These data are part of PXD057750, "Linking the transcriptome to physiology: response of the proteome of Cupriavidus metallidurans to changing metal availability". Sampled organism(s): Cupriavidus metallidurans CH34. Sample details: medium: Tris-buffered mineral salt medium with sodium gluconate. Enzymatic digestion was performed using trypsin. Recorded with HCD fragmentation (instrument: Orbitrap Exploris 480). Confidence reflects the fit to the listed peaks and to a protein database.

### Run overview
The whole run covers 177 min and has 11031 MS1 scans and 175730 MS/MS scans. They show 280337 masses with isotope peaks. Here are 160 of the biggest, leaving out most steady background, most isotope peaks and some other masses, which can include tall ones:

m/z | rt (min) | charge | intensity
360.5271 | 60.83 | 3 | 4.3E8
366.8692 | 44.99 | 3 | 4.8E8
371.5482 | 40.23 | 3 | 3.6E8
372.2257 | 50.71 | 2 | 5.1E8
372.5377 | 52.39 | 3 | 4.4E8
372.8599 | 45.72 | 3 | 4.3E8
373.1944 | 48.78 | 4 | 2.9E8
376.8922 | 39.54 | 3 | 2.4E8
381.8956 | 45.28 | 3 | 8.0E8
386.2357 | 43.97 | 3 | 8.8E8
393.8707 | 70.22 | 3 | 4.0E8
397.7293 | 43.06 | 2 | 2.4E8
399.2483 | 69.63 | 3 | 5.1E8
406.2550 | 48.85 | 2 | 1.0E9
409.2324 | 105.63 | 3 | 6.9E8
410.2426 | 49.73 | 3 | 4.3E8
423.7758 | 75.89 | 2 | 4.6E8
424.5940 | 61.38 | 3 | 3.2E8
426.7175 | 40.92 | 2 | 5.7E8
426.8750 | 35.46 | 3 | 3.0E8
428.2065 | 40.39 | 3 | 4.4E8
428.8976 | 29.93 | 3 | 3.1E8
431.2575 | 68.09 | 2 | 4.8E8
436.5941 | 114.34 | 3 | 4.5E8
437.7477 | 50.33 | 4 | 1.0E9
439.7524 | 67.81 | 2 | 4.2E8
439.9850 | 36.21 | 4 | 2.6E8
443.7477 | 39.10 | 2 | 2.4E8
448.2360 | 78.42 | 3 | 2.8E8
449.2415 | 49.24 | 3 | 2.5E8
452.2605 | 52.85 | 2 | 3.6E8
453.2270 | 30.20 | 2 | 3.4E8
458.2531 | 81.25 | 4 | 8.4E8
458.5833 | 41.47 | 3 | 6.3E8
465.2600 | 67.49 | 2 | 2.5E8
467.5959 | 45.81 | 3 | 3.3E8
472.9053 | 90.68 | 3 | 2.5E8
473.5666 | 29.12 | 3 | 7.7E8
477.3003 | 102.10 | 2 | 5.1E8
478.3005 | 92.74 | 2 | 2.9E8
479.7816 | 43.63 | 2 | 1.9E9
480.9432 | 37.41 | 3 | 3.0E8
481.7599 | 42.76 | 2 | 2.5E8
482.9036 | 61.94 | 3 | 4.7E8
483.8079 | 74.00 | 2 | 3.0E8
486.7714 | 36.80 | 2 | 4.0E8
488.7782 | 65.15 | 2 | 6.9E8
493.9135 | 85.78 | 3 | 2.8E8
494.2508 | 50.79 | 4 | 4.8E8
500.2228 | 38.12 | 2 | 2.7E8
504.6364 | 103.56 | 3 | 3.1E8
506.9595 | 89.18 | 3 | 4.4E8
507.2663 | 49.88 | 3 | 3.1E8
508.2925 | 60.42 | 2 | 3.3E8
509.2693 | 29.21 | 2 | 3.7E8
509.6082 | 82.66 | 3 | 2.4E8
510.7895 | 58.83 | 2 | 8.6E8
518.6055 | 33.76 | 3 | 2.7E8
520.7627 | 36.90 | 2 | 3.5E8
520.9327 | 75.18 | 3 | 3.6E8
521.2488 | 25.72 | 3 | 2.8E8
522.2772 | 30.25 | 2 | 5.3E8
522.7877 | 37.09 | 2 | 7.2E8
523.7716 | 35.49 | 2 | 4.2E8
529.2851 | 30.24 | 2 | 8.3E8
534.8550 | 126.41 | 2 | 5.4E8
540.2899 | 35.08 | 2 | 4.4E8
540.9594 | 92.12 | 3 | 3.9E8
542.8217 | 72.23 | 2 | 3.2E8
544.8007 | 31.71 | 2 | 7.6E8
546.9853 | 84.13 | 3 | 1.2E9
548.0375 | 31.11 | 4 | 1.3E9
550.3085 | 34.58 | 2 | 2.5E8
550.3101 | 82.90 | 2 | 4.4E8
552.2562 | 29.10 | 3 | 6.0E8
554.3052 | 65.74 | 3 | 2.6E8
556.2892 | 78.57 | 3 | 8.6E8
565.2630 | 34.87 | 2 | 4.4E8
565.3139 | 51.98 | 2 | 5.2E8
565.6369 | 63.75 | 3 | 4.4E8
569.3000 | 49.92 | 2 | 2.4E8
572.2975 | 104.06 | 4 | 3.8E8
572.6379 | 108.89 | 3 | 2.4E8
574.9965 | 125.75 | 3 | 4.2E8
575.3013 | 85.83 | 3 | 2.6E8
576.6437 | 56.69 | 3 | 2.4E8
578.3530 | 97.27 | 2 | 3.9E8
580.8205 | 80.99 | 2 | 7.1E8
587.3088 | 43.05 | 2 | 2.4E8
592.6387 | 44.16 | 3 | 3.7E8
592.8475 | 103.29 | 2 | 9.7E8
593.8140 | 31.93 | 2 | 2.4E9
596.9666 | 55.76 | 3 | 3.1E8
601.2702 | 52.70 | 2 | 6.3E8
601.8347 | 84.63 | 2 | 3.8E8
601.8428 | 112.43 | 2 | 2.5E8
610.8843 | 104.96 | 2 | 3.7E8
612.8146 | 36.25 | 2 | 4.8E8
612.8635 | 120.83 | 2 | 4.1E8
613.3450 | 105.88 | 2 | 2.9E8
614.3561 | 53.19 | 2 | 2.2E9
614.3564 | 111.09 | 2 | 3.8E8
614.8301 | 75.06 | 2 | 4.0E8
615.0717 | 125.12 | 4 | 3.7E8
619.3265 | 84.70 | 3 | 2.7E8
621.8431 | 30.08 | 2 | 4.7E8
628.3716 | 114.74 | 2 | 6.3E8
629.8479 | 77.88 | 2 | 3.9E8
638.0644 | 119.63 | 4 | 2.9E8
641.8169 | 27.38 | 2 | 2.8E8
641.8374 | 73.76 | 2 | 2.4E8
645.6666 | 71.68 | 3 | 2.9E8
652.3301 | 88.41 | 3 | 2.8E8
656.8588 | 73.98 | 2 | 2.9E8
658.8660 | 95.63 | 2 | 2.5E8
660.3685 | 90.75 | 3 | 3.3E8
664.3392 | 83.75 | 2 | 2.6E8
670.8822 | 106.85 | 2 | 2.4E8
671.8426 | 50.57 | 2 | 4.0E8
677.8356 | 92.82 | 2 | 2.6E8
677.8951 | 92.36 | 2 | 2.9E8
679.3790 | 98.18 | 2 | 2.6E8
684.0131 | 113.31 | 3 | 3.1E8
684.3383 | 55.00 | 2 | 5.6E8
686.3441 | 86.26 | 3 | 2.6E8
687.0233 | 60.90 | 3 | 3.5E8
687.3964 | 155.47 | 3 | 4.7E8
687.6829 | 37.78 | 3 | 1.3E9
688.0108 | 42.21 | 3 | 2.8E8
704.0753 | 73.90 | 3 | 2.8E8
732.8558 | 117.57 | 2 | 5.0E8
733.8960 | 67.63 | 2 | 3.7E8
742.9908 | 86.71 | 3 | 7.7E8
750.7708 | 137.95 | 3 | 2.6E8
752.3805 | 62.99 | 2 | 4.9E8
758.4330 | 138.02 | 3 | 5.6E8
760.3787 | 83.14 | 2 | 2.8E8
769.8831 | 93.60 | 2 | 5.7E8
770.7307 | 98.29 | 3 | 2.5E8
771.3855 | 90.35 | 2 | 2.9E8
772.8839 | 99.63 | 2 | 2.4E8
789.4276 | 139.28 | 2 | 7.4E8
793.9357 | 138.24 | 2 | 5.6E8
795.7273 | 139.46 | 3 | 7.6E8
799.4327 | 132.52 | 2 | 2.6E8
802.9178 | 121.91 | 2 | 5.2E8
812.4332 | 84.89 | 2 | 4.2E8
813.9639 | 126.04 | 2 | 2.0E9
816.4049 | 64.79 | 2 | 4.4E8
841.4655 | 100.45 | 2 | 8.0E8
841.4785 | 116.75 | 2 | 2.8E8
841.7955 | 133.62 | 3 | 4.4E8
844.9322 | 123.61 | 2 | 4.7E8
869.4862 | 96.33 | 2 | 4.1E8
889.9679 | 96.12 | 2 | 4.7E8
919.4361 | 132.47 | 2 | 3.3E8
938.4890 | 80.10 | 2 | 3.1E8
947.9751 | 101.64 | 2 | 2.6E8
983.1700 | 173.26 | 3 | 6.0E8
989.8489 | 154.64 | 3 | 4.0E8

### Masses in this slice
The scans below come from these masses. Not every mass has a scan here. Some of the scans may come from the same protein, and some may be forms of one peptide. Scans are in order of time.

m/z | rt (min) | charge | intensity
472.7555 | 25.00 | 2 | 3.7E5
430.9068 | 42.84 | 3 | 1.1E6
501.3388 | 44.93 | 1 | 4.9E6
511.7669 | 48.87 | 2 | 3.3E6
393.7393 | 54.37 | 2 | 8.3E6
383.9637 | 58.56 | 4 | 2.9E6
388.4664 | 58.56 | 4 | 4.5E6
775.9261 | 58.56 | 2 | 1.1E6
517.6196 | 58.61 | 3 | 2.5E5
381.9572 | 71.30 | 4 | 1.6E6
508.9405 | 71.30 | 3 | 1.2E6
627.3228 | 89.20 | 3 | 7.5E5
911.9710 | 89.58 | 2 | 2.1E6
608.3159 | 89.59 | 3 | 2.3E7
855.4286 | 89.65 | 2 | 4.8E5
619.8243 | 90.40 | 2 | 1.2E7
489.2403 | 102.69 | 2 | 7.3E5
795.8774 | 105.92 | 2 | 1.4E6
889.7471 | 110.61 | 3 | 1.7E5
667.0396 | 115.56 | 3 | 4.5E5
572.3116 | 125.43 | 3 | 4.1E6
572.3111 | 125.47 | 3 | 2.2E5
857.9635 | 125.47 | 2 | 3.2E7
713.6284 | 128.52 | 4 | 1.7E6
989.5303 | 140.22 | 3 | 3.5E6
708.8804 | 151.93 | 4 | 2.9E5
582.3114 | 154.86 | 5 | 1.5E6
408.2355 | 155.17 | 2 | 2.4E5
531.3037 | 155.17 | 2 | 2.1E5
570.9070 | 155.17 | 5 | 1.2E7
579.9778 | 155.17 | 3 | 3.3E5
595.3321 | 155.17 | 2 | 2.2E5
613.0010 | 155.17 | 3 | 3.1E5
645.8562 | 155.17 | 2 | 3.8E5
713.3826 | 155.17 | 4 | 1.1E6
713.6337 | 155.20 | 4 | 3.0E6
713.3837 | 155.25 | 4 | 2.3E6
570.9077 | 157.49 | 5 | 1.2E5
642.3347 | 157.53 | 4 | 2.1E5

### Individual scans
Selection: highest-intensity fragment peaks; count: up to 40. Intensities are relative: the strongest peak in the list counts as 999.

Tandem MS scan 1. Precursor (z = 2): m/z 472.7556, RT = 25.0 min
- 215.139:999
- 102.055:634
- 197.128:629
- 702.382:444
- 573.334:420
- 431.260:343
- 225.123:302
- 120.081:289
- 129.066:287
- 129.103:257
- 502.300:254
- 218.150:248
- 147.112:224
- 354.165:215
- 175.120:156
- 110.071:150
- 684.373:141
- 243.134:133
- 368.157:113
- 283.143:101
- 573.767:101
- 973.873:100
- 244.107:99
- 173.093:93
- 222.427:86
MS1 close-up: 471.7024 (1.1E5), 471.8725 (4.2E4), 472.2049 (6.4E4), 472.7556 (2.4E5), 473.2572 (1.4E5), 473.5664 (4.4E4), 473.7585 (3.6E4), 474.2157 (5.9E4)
Top hit: EIEAAGGVAK
Confidence in the match: 99%
Fragment matches: 147.112 -> y1; 218.150 -> y2; 431.260 -> y5; 502.300 -> y6; 573.334 -> y7; 702.382 -> y8; 243.134 -> b2; 129.103 -> y1-H2O; 684.373 -> y8-H2O; 225.123 -> b2-H2O; 354.165 -> b3-H2O; 102.055 -> a1; 215.139 -> a2; 129.066 -> AG internal

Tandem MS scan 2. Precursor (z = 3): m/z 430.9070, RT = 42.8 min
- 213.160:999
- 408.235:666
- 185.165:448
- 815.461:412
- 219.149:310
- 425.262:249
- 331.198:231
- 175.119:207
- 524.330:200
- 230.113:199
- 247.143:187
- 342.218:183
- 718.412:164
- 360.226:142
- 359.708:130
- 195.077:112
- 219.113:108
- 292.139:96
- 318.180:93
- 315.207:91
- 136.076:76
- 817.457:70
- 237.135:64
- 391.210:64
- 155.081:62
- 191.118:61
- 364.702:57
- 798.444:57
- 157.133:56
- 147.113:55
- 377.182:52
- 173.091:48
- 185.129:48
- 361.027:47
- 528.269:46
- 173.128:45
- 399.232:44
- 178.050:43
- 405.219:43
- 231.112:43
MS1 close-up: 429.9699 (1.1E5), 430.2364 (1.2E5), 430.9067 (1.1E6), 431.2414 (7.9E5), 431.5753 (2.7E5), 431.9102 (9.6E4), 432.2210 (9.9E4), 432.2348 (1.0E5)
Top hit: TQFVPGHVHLR
Confidence in the match: 99%
Fragment matches: 175.119 -> y1; 425.262 -> y3; 524.330 -> y4; 331.198 -> y5²⁺; 718.412 -> y6; 359.708 -> y6²⁺; 815.461 -> y7; 408.235 -> y7²⁺; 230.113 -> b2; 377.182 -> b3; 155.081 -> PG internal; 219.149 -> FV-CO internal; 237.135 -> HV internal; 247.143 -> FV internal; 292.139 -> PGH internal; 391.210 -> VPGH internal; 528.269 -> PGHVH internal

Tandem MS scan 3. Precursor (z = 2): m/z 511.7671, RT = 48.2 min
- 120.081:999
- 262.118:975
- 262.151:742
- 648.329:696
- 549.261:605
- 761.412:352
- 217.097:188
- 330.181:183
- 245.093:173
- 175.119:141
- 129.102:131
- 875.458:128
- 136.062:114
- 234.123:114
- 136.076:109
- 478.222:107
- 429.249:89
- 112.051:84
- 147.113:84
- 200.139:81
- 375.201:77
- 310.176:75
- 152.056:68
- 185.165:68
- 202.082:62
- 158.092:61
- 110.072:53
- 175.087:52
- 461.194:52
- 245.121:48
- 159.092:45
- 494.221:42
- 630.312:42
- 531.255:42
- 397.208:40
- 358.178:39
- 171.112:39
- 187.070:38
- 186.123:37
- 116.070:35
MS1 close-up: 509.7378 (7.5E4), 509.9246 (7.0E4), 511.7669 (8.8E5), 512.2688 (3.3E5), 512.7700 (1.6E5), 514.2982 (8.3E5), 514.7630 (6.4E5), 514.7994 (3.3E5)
Top hit: FNIVATDSR
Confidence in the match: 99%
Fragment matches: 175.119 -> y1; 262.151 -> y2; 478.222 -> y4; 549.261 -> y5; 648.329 -> y6; 761.412 -> y7; 875.458 -> y8; 262.118 -> b2; 375.201 -> b3; 158.092 -> y1-NH3; 245.121 -> y2-NH3; 461.194 -> y4-NH3; 531.255 -> y5-H2O; 630.312 -> y6-H2O; 245.093 -> b2-NH3; 358.178 -> b3-NH3; 234.123 -> a2; 171.112 -> VA internal; 120.081 -> Imm-F

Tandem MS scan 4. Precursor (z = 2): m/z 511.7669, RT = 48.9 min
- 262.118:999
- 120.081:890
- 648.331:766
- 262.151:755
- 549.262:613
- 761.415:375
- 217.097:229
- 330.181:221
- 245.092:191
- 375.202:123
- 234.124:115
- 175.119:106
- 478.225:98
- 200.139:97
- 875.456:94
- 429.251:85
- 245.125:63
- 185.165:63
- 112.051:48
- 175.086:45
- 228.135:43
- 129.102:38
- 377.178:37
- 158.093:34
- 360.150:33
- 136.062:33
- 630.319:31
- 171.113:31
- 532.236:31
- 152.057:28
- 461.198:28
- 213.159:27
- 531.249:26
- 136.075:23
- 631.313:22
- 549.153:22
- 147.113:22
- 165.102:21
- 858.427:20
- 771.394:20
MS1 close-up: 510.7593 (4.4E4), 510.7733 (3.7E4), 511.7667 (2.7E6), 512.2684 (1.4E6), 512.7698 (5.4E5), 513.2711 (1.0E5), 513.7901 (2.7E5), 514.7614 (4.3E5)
The same precursor as scan 3. Shared peaks include scan 3's b3, y1, y2, y4, y5, y6, y7 and y8.
Top hit: FNIVATDSR
Confidence in the match: 99%
Fragment matches: 175.119 -> y1; 262.151 -> y2; 377.178 -> y3; 478.225 -> y4; 549.262 -> y5; 648.331 -> y6; 761.415 -> y7; 875.456 -> y8; 262.118 -> b2; 375.202 -> b3; 158.093 -> y1-NH3; 245.125 -> y2-NH3; 360.150 -> y3-NH3; 461.198 -> y4-NH3; 531.249 -> y5-H2O; 532.236 -> y5-NH3; 630.319 -> y6-H2O; 858.427 -> y8-NH3; 245.092 -> b2-NH3; 234.124 -> a2; 171.113 -> VA internal; 185.165 -> IV-CO internal; 200.139 -> NI-CO internal; 213.159 -> IV internal; 228.135 -> NI internal; 120.081 -> Imm-F

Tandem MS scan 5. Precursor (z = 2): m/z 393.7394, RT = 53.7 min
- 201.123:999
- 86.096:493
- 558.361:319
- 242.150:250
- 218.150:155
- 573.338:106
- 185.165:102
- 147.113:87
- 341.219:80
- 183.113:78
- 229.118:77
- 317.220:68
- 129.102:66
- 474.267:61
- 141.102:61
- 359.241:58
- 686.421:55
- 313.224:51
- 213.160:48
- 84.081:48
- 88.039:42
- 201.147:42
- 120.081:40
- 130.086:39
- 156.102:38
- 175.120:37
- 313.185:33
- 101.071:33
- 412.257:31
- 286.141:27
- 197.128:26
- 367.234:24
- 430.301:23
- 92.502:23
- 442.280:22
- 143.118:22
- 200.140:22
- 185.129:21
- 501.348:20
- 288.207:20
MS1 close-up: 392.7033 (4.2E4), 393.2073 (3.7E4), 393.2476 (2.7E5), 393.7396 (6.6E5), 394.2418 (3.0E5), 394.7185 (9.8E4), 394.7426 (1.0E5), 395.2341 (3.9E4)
Top hit: DLGALVAK
Confidence in the match: 99%
Fragment matches: 147.113 -> y1; 218.150 -> y2; 317.220 -> y3; 430.301 -> y4; 558.361 -> y6; 229.118 -> b2; 286.141 -> b3; 129.102 -> y1-H2O; 130.086 -> y1-NH3; 200.140 -> y2-H2O; 88.039 -> a1; 201.123 -> a2; 185.129 -> AL internal; 185.165 -> LV-CO internal; 213.160 -> LV internal; 242.150 -> LGA internal; 341.219 -> GALV internal; 84.081 -> Imm-K-NH3; 86.096 -> Imm-L/I

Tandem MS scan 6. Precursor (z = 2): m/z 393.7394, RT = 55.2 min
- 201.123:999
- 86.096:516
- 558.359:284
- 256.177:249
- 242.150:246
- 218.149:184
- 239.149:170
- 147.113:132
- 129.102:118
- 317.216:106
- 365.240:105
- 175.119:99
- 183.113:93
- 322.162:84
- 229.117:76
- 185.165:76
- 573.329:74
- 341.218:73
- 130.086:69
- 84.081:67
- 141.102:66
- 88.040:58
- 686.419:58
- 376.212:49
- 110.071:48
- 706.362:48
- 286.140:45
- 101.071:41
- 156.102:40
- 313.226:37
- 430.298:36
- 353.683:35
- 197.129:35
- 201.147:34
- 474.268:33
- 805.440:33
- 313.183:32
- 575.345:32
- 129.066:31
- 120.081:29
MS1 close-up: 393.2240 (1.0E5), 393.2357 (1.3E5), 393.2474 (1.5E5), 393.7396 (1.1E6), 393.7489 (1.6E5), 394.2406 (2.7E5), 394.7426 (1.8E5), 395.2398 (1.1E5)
Same precursor as scan 5, but 2 min later. Recurring here: scan 5's b2, b3, y1, y2, y3, y4 and y6.
Top hit: DLGALVAK
Confidence in the match: 99%
Fragment matches: 147.113 -> y1; 218.149 -> y2; 317.216 -> y3; 430.298 -> y4; 558.359 -> y6; 229.117 -> b2; 286.140 -> b3; 129.102 -> y1-H2O; 130.086 -> y1-NH3; 88.040 -> a1; 201.123 -> a2; 101.071 -> GA-CO internal; 129.066 -> GA internal; 242.150 -> LGA internal; 341.218 -> GALV internal; 84.081 -> Imm-K-NH3; 86.096 -> Imm-L/I

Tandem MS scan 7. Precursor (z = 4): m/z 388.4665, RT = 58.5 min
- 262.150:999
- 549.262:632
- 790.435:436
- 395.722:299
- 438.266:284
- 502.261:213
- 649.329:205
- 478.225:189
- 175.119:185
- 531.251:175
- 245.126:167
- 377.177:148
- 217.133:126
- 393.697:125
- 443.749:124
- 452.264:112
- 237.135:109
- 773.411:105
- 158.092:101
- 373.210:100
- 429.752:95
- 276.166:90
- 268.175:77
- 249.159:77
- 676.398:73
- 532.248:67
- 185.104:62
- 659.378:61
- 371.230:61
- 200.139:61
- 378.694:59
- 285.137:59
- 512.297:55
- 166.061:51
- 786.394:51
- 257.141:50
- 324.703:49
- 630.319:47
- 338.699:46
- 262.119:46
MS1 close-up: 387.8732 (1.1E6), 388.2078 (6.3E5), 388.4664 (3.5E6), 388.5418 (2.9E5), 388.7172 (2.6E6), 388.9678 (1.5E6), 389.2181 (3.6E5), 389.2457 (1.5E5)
Against scan 3, this peptide measures about 528.32 Da heavier. Recurring here: scan 3's y1, y2, y4 and y5. Moved by the same mass: scan 3's b2 to 790.435 (b6 here).
Top hit: KRPFFNIVATDSR
Confidence in the match: 99%
Fragment matches: 175.119 -> y1; 262.150 -> y2; 377.177 -> y3; 478.225 -> y4; 549.262 -> y5; 676.398 -> b5; 338.699 -> b5²⁺; 790.435 -> b6; 395.722 -> b6²⁺; 452.264 -> b7²⁺; 158.092 -> y1-NH3; 245.126 -> y2-NH3; 531.251 -> y5-H2O; 630.319 -> y6-H2O; 268.175 -> b2-NH3; 512.297 -> b4-NH3; 773.411 -> b6-NH3; 443.749 -> b7-NH3²⁺; 262.119 -> FN internal

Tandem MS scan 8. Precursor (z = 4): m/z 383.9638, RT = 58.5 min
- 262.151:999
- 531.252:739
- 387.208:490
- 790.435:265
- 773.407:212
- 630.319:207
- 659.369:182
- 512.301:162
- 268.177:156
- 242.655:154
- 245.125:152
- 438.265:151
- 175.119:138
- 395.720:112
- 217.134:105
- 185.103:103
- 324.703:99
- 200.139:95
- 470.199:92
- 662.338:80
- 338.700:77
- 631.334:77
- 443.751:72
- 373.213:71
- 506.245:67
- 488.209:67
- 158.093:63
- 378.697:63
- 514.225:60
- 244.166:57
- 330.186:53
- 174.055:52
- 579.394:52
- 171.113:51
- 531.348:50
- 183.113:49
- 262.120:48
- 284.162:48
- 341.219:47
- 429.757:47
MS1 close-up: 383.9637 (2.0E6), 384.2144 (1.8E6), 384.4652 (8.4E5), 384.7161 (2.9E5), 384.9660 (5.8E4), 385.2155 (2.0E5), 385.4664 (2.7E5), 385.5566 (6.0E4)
Against scan 7, this peptide measures about 18.01 Da lighter. The peaks in common include that scan's b5²⁺, b6, b6²⁺, y1 and y2. Shifted by that mass: scan 7's y5 to 531.252.
Top hit: KRPFFNIVAT(-18.01)DSR
Confidence in the match: 55%
Could also be: KRPFFNIVATD(-18.01)SR (prob. 35%)
The site of the modification is ambiguous.
Fragment matches for the leading candidate: 175.119 -> y1; 262.151 -> y2; 531.252 -> y5; 630.319 -> y6; 338.700 -> b5²⁺; 790.435 -> b6; 395.720 -> b6²⁺; 158.093 -> y1-NH3; 245.125 -> y2-NH3; 514.225 -> y5-NH3; 268.177 -> b2-NH3; 512.301 -> b4-NH3; 659.369 -> b5-NH3; 330.186 -> b5-NH3²⁺; 773.407 -> b6-NH3; 387.208 -> b6-NH3²⁺; 443.751 -> b7-NH3²⁺; 171.113 -> VA internal; 262.120 -> FN internal

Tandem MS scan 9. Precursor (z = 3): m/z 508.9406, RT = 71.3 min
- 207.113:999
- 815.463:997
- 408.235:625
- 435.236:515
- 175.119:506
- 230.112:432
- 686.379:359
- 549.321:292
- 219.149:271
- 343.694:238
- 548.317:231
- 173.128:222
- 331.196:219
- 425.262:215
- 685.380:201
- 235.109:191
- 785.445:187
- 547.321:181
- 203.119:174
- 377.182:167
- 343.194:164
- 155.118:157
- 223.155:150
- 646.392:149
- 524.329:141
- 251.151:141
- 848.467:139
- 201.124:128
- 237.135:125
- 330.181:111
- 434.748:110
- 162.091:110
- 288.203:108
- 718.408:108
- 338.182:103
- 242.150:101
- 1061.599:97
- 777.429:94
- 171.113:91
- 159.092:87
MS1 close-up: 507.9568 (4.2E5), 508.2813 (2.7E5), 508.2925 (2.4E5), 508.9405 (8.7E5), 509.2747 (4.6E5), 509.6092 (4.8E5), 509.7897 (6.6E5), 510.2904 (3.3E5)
Compared with scan 2, this peptide measures about 234.10 Da heavier. Recurring here: scan 2's y1, y3, y4, y5²⁺, y6, y7 and y7²⁺.
Top hit: SFTQFVPGHVHLR
Confidence in the match: 99%
Fragment matches: 175.119 -> y1; 288.203 -> y2; 425.262 -> y3; 524.329 -> y4; 331.196 -> y5²⁺; 718.408 -> y6; 815.463 -> y7; 408.235 -> y7²⁺; 1061.599 -> y9; 235.109 -> b2; 207.113 -> a2; 223.155 -> HL-CO internal; 230.112 -> TQ internal; 237.135 -> HV internal; 251.151 -> HL internal; 377.182 -> FTQ internal

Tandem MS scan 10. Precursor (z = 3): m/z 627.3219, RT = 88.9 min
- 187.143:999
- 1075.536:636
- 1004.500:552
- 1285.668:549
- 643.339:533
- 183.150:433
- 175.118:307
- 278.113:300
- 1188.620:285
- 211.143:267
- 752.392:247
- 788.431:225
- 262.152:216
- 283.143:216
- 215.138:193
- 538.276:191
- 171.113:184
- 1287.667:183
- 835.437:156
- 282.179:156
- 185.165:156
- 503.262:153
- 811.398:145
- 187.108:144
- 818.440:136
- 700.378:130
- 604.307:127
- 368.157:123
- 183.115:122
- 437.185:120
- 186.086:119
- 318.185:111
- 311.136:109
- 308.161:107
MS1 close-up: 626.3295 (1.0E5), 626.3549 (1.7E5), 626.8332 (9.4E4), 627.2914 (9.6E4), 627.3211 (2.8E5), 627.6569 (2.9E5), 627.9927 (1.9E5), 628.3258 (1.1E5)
Top hit: IGFYNPLASEK(+57.02)EEGLR
Confidence in the match: 65%
Fragment matches: 175.118 -> y1; 788.431 -> y6; 1004.500 -> y8; 1075.536 -> y9; 538.276 -> y9²⁺; 1188.620 -> y10; 1285.668 -> y11; 643.339 -> y11²⁺; 171.113 -> b2; 318.185 -> b3; 183.150 -> PL-CO internal; 211.143 -> PL internal; 278.113 -> YN internal; 282.179 -> PLA internal; 283.143 -> FY-CO internal; 311.136 -> FY internal; 368.157 -> GFY internal

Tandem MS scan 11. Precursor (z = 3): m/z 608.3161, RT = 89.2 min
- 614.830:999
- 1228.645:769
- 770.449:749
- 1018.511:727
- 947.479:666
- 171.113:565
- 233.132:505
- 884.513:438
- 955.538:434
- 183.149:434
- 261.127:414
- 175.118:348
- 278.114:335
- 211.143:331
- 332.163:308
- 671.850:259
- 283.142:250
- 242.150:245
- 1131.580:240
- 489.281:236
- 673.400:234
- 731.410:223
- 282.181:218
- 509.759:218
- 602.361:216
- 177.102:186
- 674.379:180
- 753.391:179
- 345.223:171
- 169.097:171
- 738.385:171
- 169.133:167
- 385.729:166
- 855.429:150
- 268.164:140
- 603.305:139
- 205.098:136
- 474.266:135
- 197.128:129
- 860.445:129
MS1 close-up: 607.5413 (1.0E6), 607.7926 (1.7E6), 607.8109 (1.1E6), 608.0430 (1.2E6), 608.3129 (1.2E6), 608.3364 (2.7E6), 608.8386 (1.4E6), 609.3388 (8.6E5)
Top hit: IGFYNPLASEKEEGLR
Confidence in the match: 99%
Fragment matches: 175.118 -> y1; 345.223 -> y3; 474.266 -> y4; 603.305 -> y5; 731.410 -> y6; 860.445 -> y7; 947.479 -> y8; 1018.511 -> y9; 509.759 -> y9²⁺; 1131.580 -> y10; 1228.645 -> y11; 614.830 -> y11²⁺; 671.850 -> y12²⁺; 753.391 -> y13²⁺; 855.429 -> y15²⁺; 171.113 -> b2; 177.102 -> GF-CO internal; 183.149 -> PL-CO internal; 205.098 -> GF internal; 211.143 -> PL internal; 278.114 -> YN internal; 282.181 -> PLA internal

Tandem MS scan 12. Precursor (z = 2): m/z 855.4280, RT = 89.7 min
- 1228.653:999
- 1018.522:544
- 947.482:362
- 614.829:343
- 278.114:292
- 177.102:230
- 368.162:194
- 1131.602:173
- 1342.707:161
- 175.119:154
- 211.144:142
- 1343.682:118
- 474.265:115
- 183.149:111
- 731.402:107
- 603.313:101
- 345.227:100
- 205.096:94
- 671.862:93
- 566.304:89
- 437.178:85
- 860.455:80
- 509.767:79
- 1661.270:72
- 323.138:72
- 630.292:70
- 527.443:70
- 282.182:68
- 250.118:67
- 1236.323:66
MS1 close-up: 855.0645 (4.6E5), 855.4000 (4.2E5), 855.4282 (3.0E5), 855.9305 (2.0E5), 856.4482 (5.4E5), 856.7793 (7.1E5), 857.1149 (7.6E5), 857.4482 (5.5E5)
Against scan 11, the neutral mass is about 113.09 Da lighter. The peaks in common include scan 11's y7, y8, y9, y9²⁺, y10, y11, y11²⁺ and y12²⁺.
Top hit: GFYNPLASEKEEGLR
Confidence in the match: 99%
Fragment matches: 175.119 -> y1; 345.227 -> y3; 474.265 -> y4; 603.313 -> y5; 731.402 -> y6; 860.455 -> y7; 947.482 -> y8; 1018.522 -> y9; 509.767 -> y9²⁺; 1131.602 -> y10; 566.304 -> y10²⁺; 1228.653 -> y11; 614.829 -> y11²⁺; 1342.707 -> y12; 671.862 -> y12²⁺; 205.096 -> b2; 368.162 -> b3; 177.102 -> a2; 183.149 -> PL-CO internal; 211.144 -> PL internal; 250.118 -> YN-CO internal; 278.114 -> YN internal; 282.182 -> PLA internal

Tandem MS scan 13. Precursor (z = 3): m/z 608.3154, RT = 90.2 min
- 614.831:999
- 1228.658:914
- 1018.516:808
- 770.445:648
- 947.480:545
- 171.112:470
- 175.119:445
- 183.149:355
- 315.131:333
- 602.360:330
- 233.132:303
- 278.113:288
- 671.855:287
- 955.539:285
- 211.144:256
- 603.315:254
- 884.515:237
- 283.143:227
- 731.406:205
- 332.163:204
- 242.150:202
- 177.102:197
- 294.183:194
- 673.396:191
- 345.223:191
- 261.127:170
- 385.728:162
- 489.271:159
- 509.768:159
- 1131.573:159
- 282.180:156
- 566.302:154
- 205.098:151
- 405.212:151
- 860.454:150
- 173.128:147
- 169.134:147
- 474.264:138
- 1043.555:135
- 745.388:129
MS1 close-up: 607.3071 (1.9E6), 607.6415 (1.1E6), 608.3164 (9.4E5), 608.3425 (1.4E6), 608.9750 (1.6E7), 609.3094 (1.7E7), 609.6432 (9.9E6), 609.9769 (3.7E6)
The same precursor as scan 11. Recurring here: scan 11's y6, y7, y8, y9, y9²⁺, y11, y11²⁺ and y12²⁺.
Top hit: IGFYNPLASEKEEGLR
Confidence in the match: 99%
Fragment matches: 175.119 -> y1; 345.223 -> y3; 474.264 -> y4; 603.315 -> y5; 731.406 -> y6; 860.454 -> y7; 947.480 -> y8; 1018.516 -> y9; 509.768 -> y9²⁺; 566.302 -> y10²⁺; 1228.658 -> y11; 614.831 -> y11²⁺; 671.855 -> y12²⁺; 171.112 -> b2; 177.102 -> GF-CO internal; 183.149 -> PL-CO internal; 205.098 -> GF internal; 211.144 -> PL internal; 278.113 -> YN internal; 282.180 -> PLA internal

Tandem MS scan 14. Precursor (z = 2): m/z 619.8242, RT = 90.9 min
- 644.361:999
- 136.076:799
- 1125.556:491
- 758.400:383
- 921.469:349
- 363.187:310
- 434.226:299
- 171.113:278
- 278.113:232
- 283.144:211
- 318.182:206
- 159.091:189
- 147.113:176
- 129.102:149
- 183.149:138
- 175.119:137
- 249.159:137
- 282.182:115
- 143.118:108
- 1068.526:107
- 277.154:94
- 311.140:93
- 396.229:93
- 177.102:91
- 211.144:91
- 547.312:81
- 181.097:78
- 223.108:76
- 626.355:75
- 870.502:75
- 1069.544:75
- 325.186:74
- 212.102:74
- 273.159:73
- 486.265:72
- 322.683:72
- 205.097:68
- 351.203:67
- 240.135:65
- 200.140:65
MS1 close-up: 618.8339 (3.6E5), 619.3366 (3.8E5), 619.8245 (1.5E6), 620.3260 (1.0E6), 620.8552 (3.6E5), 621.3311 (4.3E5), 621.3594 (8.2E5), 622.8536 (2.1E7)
Against scan 13, the neutral mass is about 584.29 Da lighter. Shared peaks include scan 13's b2. Moved by the same mass, divided by the ion's charge: scan 13's y6 to 147.113 (y1 here), y8 to 363.187 (y3 here), y9 to 434.226 (y4 here), y11 to 644.361 (y6 here), y11²⁺ to 322.683 (y6²⁺ here).
Top hit: IGFYNPLASEK
Confidence in the match: 99%
Fragment matches: 147.113 -> y1; 363.187 -> y3; 434.226 -> y4; 547.312 -> y5; 644.361 -> y6; 322.683 -> y6²⁺; 758.400 -> y7; 921.469 -> y8; 1068.526 -> y9; 1125.556 -> y10; 171.113 -> b2; 318.182 -> b3; 129.102 -> y1-H2O; 626.355 -> y6-H2O; 143.118 -> a2; 177.102 -> GF-CO internal; 183.149 -> PL-CO internal; 205.097 -> GF internal; 211.144 -> PL internal; 212.102 -> NP internal; 278.113 -> YN internal; 282.182 -> PLA internal; 283.144 -> FY-CO internal; 311.140 -> FY internal; 325.186 -> NPL internal; 136.076 -> Imm-Y

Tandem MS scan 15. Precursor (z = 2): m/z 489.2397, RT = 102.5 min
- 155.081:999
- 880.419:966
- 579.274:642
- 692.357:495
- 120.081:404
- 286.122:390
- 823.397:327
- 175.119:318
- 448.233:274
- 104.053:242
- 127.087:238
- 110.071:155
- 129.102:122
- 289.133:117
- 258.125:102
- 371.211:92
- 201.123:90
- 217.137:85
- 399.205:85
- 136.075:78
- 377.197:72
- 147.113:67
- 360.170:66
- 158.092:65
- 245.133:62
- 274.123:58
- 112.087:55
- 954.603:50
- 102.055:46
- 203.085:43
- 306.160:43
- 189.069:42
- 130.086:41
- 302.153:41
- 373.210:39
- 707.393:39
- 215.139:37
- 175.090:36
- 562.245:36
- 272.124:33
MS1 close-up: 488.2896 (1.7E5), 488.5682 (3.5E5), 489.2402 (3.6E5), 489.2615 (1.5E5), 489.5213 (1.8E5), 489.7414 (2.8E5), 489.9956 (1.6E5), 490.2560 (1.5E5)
Top hit: PGMLMAAMR
Confidence in the match: 99%
Fragment matches: 175.119 -> y1; 306.160 -> y2; 377.197 -> y3; 448.233 -> y4; 579.274 -> y5; 692.357 -> y6; 823.397 -> y7; 880.419 -> y8; 155.081 -> b2; 286.122 -> b3; 399.205 -> b4; 158.092 -> y1-NH3; 289.133 -> y2-NH3; 360.170 -> y3-NH3; 562.245 -> y5-NH3; 127.087 -> a2; 258.125 -> a3; 371.211 -> a4; 175.090 -> MA-CO internal; 189.069 -> GM internal; 203.085 -> MA internal; 217.137 -> ML-CO internal; 245.133 -> ML internal; 274.123 -> MAA internal; 302.153 -> GML internal; 104.053 -> Imm-M; 112.087 -> Imm-R-NH3

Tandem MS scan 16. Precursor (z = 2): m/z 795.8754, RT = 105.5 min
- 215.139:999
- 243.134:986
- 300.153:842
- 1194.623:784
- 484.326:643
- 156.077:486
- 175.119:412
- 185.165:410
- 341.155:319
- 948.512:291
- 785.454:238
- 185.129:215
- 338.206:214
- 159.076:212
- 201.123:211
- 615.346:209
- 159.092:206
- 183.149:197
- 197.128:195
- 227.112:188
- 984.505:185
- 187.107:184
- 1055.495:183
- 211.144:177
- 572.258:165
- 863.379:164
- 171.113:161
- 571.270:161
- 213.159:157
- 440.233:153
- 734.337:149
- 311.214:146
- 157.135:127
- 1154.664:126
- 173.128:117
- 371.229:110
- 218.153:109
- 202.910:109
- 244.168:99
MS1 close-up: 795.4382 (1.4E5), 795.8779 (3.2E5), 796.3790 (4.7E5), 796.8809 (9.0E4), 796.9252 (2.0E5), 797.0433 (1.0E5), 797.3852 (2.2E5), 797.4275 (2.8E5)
Top hit: ELIADSVEYMVNAH
Confidence in the match: 99%
Fragment matches: 156.077 -> y1; 227.112 -> y2; 341.155 -> y3; 440.233 -> y4; 571.270 -> y5; 734.337 -> y6; 863.379 -> y7; 243.134 -> b2; 338.206 -> b3-H2O; 215.139 -> a2

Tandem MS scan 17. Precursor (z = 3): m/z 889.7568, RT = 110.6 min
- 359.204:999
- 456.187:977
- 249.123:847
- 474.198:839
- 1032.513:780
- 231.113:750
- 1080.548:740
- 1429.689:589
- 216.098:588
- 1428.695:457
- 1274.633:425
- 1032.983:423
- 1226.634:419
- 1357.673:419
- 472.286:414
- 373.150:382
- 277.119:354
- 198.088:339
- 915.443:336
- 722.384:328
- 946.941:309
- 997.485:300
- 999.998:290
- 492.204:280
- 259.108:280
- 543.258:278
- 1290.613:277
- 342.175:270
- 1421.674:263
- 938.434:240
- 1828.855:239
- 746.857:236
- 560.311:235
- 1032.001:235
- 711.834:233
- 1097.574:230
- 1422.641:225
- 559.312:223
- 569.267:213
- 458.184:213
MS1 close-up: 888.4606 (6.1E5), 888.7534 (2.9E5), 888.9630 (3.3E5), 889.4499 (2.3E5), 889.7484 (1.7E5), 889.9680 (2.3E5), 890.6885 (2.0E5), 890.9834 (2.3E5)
Top hit: EFNTIAVDDGIAM(+15.99)GHGGMLYSLPSR
Confidence in the match: 98%
Fragment matches: 359.204 -> y3; 472.286 -> y4; 559.312 -> y5; 722.384 -> y6; 1080.548 -> y10; 1274.633 -> y12; 1421.674 -> y13; 746.857 -> y14²⁺; 946.941 -> y18²⁺; 1032.001 -> y20²⁺; 277.119 -> b2; 492.204 -> b4; 342.175 -> y3-NH3; 1357.673 -> y13-CH4SO; 1828.855 -> y18-CH4SO; 938.434 -> y18-NH3²⁺; 259.108 -> b2-H2O; 373.150 -> b3-H2O; 474.198 -> b4-H2O; 249.123 -> a2; 198.088 -> NT-H2O internal; 216.098 -> NT internal

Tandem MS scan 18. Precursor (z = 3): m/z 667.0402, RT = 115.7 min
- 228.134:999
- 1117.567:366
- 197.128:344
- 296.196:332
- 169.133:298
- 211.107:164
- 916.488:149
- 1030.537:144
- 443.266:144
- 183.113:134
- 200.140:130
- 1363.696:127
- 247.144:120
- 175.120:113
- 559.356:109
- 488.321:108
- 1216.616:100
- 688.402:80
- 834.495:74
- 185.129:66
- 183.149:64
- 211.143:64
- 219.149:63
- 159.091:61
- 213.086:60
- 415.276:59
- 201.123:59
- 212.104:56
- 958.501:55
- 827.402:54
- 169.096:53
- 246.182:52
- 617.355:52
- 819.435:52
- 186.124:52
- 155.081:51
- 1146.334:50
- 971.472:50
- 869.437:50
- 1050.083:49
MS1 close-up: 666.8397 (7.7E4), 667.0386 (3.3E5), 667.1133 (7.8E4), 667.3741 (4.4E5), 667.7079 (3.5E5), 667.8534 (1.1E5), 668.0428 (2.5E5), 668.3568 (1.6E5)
Top hit: LNIPVVFVSGGPMEAGK(+57.02)VK
Confidence in the match: 70%
Fragment matches: 246.182 -> y2; 488.321 -> y4; 559.356 -> y5; 688.402 -> y6; 819.435 -> y7; 916.488 -> y8; 1030.537 -> y10; 1117.567 -> y11; 1216.616 -> y12; 1363.696 -> y13; 228.134 -> b2; 211.107 -> b2-NH3; 200.140 -> a2; 155.081 -> GP internal; 169.133 -> PV-CO internal; 183.149 -> IP-CO internal; 197.128 -> PV internal; 211.143 -> IP internal; 212.104 -> GGP internal; 219.149 -> VF-CO internal; 247.144 -> VF internal; 296.196 -> PVV internal; 443.266 -> PVVF internal

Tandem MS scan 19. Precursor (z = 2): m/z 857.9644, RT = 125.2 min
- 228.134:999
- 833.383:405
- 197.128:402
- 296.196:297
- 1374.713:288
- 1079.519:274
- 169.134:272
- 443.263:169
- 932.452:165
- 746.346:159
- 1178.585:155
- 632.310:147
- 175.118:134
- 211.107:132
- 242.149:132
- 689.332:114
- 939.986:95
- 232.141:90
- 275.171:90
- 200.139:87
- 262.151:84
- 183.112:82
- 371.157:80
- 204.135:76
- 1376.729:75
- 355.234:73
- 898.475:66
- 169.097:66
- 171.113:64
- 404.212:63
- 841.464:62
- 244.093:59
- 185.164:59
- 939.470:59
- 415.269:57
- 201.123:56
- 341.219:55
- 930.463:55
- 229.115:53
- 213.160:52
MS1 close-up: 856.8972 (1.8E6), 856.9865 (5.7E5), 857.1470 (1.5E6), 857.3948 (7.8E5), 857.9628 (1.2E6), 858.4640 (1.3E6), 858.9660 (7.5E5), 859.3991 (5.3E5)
Top hit: LNIPVVFVSGGPMEAGK
Confidence in the match: 99%
Fragment matches: 204.135 -> y2; 275.171 -> y3; 404.212 -> y4; 632.310 -> y6; 689.332 -> y7; 746.346 -> y8; 833.383 -> y9; 932.452 -> y10; 1079.519 -> y11; 1178.585 -> y12; 1374.713 -> y14; 228.134 -> b2; 341.219 -> b3; 211.107 -> b2-NH3; 200.139 -> a2; 169.134 -> PV-CO internal; 197.128 -> PV internal; 296.196 -> PVV internal; 443.263 -> PVVF internal

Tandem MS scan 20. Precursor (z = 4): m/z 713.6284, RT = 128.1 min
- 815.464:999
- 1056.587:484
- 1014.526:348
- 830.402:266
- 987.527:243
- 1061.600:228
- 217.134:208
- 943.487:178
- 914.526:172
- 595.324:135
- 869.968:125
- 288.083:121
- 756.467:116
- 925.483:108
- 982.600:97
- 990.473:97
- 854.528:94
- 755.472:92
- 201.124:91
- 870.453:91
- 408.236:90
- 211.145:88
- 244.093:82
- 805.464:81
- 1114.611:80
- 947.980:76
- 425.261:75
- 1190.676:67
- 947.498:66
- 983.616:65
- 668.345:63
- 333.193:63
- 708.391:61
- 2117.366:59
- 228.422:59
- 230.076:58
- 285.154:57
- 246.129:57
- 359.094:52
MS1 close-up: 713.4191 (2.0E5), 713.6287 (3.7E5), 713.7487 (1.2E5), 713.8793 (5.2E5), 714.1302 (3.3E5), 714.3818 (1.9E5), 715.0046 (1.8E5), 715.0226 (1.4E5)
Against scan 9, this peptide measures about 1326.68 Da heavier. Shared peaks include scan 9's y3, y7, y7²⁺ and y9.
Top hit: DGDFGKPIIAVVN(+0.98)SFTQFVPGHVHLR
Confidence in the match: 80%
Could also be: DGDFGKPIIAVVNSFTQ(+0.98)FVPGHVHLR (prob. 10%)
Fragment matches for the leading candidate: 425.261 -> y3; 815.464 -> y7; 408.236 -> y7²⁺; 914.526 -> y8; 1061.600 -> y9; 288.083 -> b3; 830.402 -> b8; 943.487 -> b9; 1014.526 -> b10; 925.483 -> b9-H2O; 211.145 -> PI internal; 333.193 -> FGK internal

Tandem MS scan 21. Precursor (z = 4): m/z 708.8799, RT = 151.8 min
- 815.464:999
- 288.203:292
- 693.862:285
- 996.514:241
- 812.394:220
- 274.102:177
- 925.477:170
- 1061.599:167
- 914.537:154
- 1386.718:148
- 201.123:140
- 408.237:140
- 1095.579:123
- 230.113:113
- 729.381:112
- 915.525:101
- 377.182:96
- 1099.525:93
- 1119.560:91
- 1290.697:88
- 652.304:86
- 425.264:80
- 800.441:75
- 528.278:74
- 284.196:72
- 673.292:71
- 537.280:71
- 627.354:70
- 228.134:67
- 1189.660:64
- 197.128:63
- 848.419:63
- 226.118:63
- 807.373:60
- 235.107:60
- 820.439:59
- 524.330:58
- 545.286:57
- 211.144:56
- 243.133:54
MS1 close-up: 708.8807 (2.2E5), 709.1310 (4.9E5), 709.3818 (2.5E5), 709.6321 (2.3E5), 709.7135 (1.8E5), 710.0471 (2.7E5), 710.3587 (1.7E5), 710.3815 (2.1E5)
Top hit: D(-18.01)GDFGKPIIAVVNSFTQFVPGHVHLR
Confidence in the match: 20%
Could also be: DGD(-18.01)FGKPIIAVVNSFTQFVPGHVHLR (prob. 20%)
The site of the modification is ambiguous.
Fragment matches for the leading candidate: 288.203 -> y2; 425.264 -> y3; 524.330 -> y4; 815.464 -> y7; 408.237 -> y7²⁺; 914.537 -> y8; 1061.599 -> y9; 1189.660 -> y10; 1290.697 -> y11; 812.394 -> b8; 925.477 -> b9; 996.514 -> b10; 1095.579 -> b11; 197.128 -> VP internal; 211.144 -> PI internal; 230.113 -> TQ internal; 235.107 -> SF internal; 284.196 -> IAV internal; 377.182 -> FTQ internal

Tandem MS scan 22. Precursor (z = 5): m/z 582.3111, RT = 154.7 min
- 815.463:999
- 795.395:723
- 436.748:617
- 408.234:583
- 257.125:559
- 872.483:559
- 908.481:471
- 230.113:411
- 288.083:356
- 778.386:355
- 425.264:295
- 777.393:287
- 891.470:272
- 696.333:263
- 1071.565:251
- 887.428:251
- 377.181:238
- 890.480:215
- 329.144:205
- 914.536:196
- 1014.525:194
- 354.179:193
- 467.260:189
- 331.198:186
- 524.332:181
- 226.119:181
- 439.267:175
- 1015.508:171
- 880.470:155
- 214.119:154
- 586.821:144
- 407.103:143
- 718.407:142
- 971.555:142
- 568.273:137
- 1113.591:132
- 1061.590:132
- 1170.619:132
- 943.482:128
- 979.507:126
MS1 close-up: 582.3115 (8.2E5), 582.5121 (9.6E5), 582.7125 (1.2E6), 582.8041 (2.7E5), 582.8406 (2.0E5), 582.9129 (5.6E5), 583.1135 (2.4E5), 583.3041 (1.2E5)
Top hit: DGDFGK(+57.02)PIIAVVNSFTQFVPGHVHLR
Confidence in the match: 35%
Fragment matches: 425.264 -> y3; 524.332 -> y4; 331.198 -> y5²⁺; 718.407 -> y6; 815.463 -> y7; 408.234 -> y7²⁺; 914.536 -> y8; 1061.590 -> y9; 288.083 -> b3; 887.428 -> b8; 1071.565 -> b10; 1170.619 -> b11; 795.395 -> b22³⁺; 586.821 -> y10-NH3²⁺; 214.119 -> VN internal; 230.113 -> TQ internal; 377.181 -> FTQ internal

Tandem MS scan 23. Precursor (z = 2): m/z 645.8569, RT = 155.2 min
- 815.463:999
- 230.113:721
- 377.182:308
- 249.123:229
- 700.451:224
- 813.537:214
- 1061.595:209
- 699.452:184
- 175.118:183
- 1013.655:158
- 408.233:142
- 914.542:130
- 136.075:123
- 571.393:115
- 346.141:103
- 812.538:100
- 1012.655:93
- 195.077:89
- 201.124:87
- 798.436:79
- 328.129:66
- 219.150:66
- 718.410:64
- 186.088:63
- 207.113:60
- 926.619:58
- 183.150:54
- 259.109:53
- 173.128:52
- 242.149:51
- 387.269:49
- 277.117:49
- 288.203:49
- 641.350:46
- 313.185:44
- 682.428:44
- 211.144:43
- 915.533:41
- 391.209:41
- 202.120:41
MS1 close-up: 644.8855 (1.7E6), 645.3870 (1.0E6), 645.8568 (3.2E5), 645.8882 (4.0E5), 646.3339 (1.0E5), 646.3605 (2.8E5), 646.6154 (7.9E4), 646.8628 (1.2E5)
The same neutral mass as scan 2, at another charge, but 112 min later. Shared peaks include scan 2's b2, b3, y1, y6, y7 and y7²⁺.
Top hit: TQFVPGHVHLR
Confidence in the match: 99%
Fragment matches: 175.118 -> y1; 288.203 -> y2; 718.410 -> y6; 815.463 -> y7; 408.233 -> y7²⁺; 1061.595 -> y9; 230.113 -> b2; 377.182 -> b3; 798.436 -> y7-NH3; 202.120 -> a2; 391.209 -> VPGH internal; 641.350 -> PGHVHL internal

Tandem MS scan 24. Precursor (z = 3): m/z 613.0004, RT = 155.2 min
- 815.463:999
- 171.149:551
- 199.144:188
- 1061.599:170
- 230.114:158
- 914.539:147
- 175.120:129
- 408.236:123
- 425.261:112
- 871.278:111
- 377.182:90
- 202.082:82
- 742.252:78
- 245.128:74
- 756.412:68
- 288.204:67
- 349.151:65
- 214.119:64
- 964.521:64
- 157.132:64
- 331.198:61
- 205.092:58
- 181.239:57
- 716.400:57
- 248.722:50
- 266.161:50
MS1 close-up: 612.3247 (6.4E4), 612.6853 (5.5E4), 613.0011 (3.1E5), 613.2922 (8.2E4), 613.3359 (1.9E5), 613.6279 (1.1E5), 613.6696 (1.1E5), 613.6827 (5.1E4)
Against scan 9, the neutral mass is about 312.18 Da heavier. The peaks in common include that scan's y1, y2, y3, y5²⁺, y7, y7²⁺ and y9.
Top hit: VVNSFTQFVPGHVHLR
Confidence in the match: 99%
Fragment matches: 175.120 -> y1; 288.204 -> y2; 425.261 -> y3; 331.198 -> y5²⁺; 815.463 -> y7; 408.236 -> y7²⁺; 914.539 -> y8; 1061.599 -> y9; 199.144 -> b2; 171.149 -> a2; 202.082 -> NS internal; 214.119 -> VN internal; 230.114 -> TQ internal; 349.151 -> NSF internal; 377.182 -> FTQ internal

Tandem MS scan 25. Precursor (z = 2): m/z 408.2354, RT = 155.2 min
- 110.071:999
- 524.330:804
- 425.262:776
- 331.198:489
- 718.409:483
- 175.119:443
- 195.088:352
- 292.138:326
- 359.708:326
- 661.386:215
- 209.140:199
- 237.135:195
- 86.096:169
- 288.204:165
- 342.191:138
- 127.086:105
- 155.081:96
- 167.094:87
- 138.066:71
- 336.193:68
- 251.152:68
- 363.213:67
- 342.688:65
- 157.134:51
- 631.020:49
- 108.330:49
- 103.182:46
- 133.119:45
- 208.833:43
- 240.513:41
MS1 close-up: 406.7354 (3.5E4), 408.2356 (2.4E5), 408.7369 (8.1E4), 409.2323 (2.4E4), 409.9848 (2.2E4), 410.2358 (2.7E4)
Against scan 2, this peptide measures about 475.24 Da lighter. Recurring here: scan 2's y1, y3, y4, y5²⁺, y6 and y6²⁺.
Top hit: PGHVHLR
Confidence in the match: 99%
Fragment matches: 175.119 -> y1; 288.204 -> y2; 425.262 -> y3; 524.330 -> y4; 661.386 -> y5; 331.198 -> y5²⁺; 718.409 -> y6; 359.708 -> y6²⁺; 155.081 -> b2; 292.138 -> b3; 127.086 -> a2; 167.094 -> GH-CO internal; 195.088 -> GH internal; 209.140 -> HV-CO internal; 237.135 -> HV internal; 251.152 -> HL internal; 86.096 -> Imm-L/I; 110.071 -> Imm-H

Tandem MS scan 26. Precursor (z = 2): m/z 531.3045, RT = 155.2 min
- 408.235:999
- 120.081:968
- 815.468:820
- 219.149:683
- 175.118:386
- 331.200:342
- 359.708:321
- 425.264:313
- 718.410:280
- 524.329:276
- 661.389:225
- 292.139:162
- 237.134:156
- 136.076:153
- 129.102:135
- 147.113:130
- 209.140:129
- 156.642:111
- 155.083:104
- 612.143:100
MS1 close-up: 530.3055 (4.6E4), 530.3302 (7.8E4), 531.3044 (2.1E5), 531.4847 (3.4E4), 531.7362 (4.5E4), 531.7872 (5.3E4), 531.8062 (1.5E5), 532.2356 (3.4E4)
Against scan 2, the neutral mass is about 229.10 Da lighter. Shared peaks include scan 2's y1, y3, y4, y5²⁺, y6, y6²⁺, y7 and y7²⁺.
Top hit: FVPGHVHLR
Confidence in the match: 99%
Fragment matches: 175.118 -> y1; 425.264 -> y3; 524.329 -> y4; 661.389 -> y5; 331.200 -> y5²⁺; 718.410 -> y6; 359.708 -> y6²⁺; 815.468 -> y7; 408.235 -> y7²⁺; 219.149 -> a2; 155.083 -> PG internal; 209.140 -> HV-CO internal; 237.134 -> HV internal; 292.139 -> PGH internal; 120.081 -> Imm-F

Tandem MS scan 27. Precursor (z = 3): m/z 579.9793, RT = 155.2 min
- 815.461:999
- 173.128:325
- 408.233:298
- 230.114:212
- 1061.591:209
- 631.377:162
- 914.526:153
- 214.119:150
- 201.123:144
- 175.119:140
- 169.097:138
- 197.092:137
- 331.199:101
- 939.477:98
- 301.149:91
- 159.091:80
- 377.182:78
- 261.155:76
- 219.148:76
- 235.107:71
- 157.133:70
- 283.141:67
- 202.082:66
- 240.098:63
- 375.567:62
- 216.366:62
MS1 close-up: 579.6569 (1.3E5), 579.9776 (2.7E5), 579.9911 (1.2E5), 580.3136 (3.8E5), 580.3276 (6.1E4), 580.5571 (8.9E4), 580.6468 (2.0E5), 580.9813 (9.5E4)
Relative to scan 24, this peptide measures about 99.06 Da lighter. The two peak together, so the shorter may have broken off the longer in the ion source. Shared peaks include that scan's y1, y5²⁺, y7, y7²⁺, y8 and y9.
Top hit: VNSFTQFVPGHVHLR
Confidence in the match: 99%
Fragment matches: 175.119 -> y1; 331.199 -> y5²⁺; 815.461 -> y7; 408.233 -> y7²⁺; 914.526 -> y8; 1061.591 -> y9; 214.119 -> b2; 301.149 -> b3; 197.092 -> b2-NH3; 283.141 -> b3-H2O; 202.082 -> NS internal; 230.114 -> TQ internal; 235.107 -> SF internal; 377.182 -> FTQ internal

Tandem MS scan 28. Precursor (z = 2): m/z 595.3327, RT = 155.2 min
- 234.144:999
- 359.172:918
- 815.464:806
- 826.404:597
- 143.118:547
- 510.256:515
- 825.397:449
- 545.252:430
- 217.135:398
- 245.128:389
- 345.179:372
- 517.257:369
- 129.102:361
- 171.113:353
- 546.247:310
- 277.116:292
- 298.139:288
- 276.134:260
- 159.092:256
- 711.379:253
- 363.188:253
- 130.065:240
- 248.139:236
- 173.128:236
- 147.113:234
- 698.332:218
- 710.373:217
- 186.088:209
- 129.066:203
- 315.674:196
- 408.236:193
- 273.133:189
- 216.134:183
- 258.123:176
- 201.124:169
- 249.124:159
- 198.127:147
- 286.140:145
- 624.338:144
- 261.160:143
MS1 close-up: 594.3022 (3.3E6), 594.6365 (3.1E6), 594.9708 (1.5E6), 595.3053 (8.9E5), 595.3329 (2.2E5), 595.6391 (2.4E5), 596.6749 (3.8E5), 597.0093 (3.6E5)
Top hit: QFVPGHVHLR
Confidence in the match: 40%
Fragment matches: 815.464 -> y7; 408.236 -> y7²⁺; 276.134 -> b2; 258.123 -> b2-H2O; 248.139 -> a2

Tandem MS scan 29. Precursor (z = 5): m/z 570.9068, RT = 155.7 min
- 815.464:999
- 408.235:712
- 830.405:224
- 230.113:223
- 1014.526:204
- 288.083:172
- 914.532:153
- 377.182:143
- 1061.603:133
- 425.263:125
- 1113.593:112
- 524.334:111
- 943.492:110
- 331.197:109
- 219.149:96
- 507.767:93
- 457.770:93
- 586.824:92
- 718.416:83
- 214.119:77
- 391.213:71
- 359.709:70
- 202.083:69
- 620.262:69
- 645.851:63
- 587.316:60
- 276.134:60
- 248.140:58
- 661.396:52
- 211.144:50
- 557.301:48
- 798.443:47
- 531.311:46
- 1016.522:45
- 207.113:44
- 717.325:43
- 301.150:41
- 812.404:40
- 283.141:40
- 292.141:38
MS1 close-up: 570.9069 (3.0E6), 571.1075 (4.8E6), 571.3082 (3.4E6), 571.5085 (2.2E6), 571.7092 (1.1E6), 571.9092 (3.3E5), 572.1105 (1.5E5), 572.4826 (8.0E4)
Against scan 24, this peptide measures about 1013.52 Da heavier. The two peak together, so the shorter may have broken off the longer in the ion source. Recurring here: that scan's y3, y5²⁺, y7, y7²⁺, y8 and y9.
Top hit: DGDFGKPIIAVVNSFTQFVPGHVHLR
Confidence in the match: 99%
Fragment matches: 425.263 -> y3; 524.334 -> y4; 661.396 -> y5; 331.197 -> y5²⁺; 718.416 -> y6; 359.709 -> y6²⁺; 815.464 -> y7; 408.235 -> y7²⁺; 914.532 -> y8; 457.770 -> y8²⁺; 1061.603 -> y9; 531.311 -> y9²⁺; 645.851 -> y11²⁺; 288.083 -> b3; 620.262 -> b6; 717.325 -> b7; 830.405 -> b8; 943.492 -> b9; 1014.526 -> b10; 507.767 -> b10²⁺; 1113.593 -> b11; 557.301 -> b11²⁺; 798.443 -> y7-NH3; 586.824 -> y10-NH3²⁺; 202.083 -> NS internal; 211.144 -> PI internal; 214.119 -> VN internal; 230.113 -> TQ internal; 248.140 -> QF-CO internal; 276.134 -> QF internal; 283.141 -> VNS-H2O internal; 292.141 -> PGH internal; 301.150 -> VNS internal; 377.182 -> FTQ internal

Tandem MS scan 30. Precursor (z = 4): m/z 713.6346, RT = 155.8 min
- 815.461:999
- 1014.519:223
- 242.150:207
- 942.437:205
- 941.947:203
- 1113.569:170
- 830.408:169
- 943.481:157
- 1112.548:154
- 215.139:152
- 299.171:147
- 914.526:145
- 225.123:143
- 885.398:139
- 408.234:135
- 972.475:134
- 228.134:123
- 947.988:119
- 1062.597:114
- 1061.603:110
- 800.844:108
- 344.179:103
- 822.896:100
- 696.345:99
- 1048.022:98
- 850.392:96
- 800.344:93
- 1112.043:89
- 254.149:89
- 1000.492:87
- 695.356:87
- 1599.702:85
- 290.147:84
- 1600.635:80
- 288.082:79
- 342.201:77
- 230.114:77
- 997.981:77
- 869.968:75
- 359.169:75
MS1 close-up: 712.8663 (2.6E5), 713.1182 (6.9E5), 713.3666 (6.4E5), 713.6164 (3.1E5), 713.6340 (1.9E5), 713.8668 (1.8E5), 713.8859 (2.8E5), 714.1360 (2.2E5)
Top hit: DGDFGKPIIAVVNSFTQFVPGHVHLR via the M+1 peak
Confidence in the match: 90%
Fragment matches: 815.461 -> y7; 408.234 -> y7²⁺; 914.526 -> y8; 1061.603 -> y9; 288.082 -> b3; 359.169 -> b7²⁺; 830.408 -> b8; 943.481 -> b9; 1014.519 -> b10; 254.149 -> VPG internal; 1062.597 -> y9 13C

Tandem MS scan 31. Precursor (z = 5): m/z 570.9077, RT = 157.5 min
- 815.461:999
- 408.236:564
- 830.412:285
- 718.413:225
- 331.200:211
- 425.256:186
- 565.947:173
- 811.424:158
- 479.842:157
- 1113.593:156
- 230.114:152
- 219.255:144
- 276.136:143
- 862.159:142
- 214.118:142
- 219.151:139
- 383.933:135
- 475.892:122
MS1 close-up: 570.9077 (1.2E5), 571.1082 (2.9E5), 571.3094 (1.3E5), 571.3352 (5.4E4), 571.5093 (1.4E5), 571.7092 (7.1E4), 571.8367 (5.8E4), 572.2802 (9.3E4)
The same precursor as scan 29, but 2 min later. Recurring here: scan 29's b8, b11, y3, y5²⁺, y6, y7 and y7²⁺.
Top hit: DGDFGKPIIAVVNSFTQFVPGHVHLR
Confidence in the match: 60%
Fragment matches: 425.256 -> y3; 331.200 -> y5²⁺; 718.413 -> y6; 815.461 -> y7; 408.236 -> y7²⁺; 830.412 -> b8; 1113.593 -> b11; 811.424 -> y14-NH3²⁺; 214.118 -> VN internal; 230.114 -> TQ internal; 276.136 -> QF internal

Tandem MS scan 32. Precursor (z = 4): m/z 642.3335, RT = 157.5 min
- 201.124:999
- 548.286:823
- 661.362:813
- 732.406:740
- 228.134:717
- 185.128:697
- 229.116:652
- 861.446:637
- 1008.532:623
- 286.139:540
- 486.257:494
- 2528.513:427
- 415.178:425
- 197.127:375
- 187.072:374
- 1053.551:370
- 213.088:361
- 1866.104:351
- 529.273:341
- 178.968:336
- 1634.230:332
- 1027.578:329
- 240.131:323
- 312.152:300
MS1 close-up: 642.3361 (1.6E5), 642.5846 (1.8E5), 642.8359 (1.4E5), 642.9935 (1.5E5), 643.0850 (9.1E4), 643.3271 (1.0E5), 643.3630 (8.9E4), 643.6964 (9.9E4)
Top hit: no reliable match

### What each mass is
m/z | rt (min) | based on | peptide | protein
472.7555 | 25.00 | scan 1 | EIEAAGGVAK | ilvD
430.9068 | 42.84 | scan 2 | TQFVPGHVHLR | ilvD
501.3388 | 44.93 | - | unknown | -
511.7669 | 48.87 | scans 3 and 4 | FNIVATDSR | rpsP
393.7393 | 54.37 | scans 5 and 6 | DLGALVAK | ilvD
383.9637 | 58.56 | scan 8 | KRPFFNIVAT(-18.01)DSR (site uncertain) | rpsP
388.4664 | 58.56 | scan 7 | KRPFFNIVATDSR | rpsP
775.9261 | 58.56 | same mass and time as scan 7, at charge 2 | KRPFFNIVATDSR | rpsP
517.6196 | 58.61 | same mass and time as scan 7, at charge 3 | KRPFFNIVATDSR | rpsP
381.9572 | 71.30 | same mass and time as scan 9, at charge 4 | SFTQFVPGHVHLR | ilvD
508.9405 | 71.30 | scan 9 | SFTQFVPGHVHLR | ilvD
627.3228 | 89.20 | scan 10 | IGFYNPLASEK(+57.02)EEGLR (uncertain) | rpsP, if the peptide is right
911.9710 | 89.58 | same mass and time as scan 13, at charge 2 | IGFYNPLASEKEEGLR | rpsP
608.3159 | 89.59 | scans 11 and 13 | IGFYNPLASEKEEGLR | rpsP
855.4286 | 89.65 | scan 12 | GFYNPLASEKEEGLR | rpsP
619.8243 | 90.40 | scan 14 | IGFYNPLASEK | rpsP
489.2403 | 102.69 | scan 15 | PGMLMAAMR | ilvD
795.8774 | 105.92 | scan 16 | ELIADSVEYMVNAH | ilvD
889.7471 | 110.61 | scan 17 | EFNTIAVDDGIAM(+15.99)GHGGMLYSLPSR | ilvD
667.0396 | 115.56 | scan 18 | LNIPVVFVSGGPMEAGK(+57.02)VK (uncertain) | ilvD, if the peptide is right
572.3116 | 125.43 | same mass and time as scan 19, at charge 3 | LNIPVVFVSGGPMEAGK | ilvD
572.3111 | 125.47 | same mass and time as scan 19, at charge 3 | LNIPVVFVSGGPMEAGK | ilvD
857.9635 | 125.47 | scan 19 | LNIPVVFVSGGPMEAGK | ilvD
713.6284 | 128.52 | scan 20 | DGDFGKPIIAVVN(+0.98)SFTQFVPGHVHLR (uncertain) | ilvD
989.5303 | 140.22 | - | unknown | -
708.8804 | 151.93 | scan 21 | D(-18.01)GDFGKPIIAVVNSFTQFVPGHVHLR (only a guess) | ilvD, if the peptide is right
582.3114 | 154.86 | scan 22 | DGDFGK(+57.02)PIIAVVNSFTQFVPGHVHLR (only a guess) | ilvD, if the peptide is right
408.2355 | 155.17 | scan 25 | PGHVHLR | ilvD
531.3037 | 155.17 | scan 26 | FVPGHVHLR | ilvD
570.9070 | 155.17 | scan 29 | DGDFGKPIIAVVNSFTQFVPGHVHLR | ilvD
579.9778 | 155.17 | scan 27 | VNSFTQFVPGHVHLR | ilvD
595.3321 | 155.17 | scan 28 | QFVPGHVHLR (only a guess) | ilvD, if the peptide is right
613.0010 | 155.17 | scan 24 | VVNSFTQFVPGHVHLR | ilvD
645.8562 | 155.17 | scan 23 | TQFVPGHVHLR | ilvD
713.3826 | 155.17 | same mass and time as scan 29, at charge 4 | DGDFGKPIIAVVNSFTQFVPGHVHLR | ilvD
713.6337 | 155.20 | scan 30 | DGDFGKPIIAVVNSFTQFVPGHVHLR via the M+1 peak | ilvD
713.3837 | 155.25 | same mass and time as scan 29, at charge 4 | DGDFGKPIIAVVNSFTQFVPGHVHLR | ilvD
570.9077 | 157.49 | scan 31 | DGDFGKPIIAVVNSFTQFVPGHVHLR (uncertain) | ilvD, if the peptide is right
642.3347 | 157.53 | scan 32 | unknown | -

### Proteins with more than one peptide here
- Scans 1, 2, 5, 6, 9, 15, 16, 17, 19, 20, 23, 24, 25, 26, 27, 29 and 30: 13 peptides of Dihydroxy-acid dehydratase (ilvD, Q1LEH9). These scans cover residues 29-111 and 127-152 of its 620 residues. Scans 18, 21, 22, 28 and 31 may belong here too.
- Scans 3, 4, 7, 8, 11, 12, 13 and 14: 5 peptides of Small ribosomal subunit protein bS16 (rpsP, Q1LQE2). These scans cover residues 39-51 and 62-77 of its 109 residues. Scan 10 may belong here too.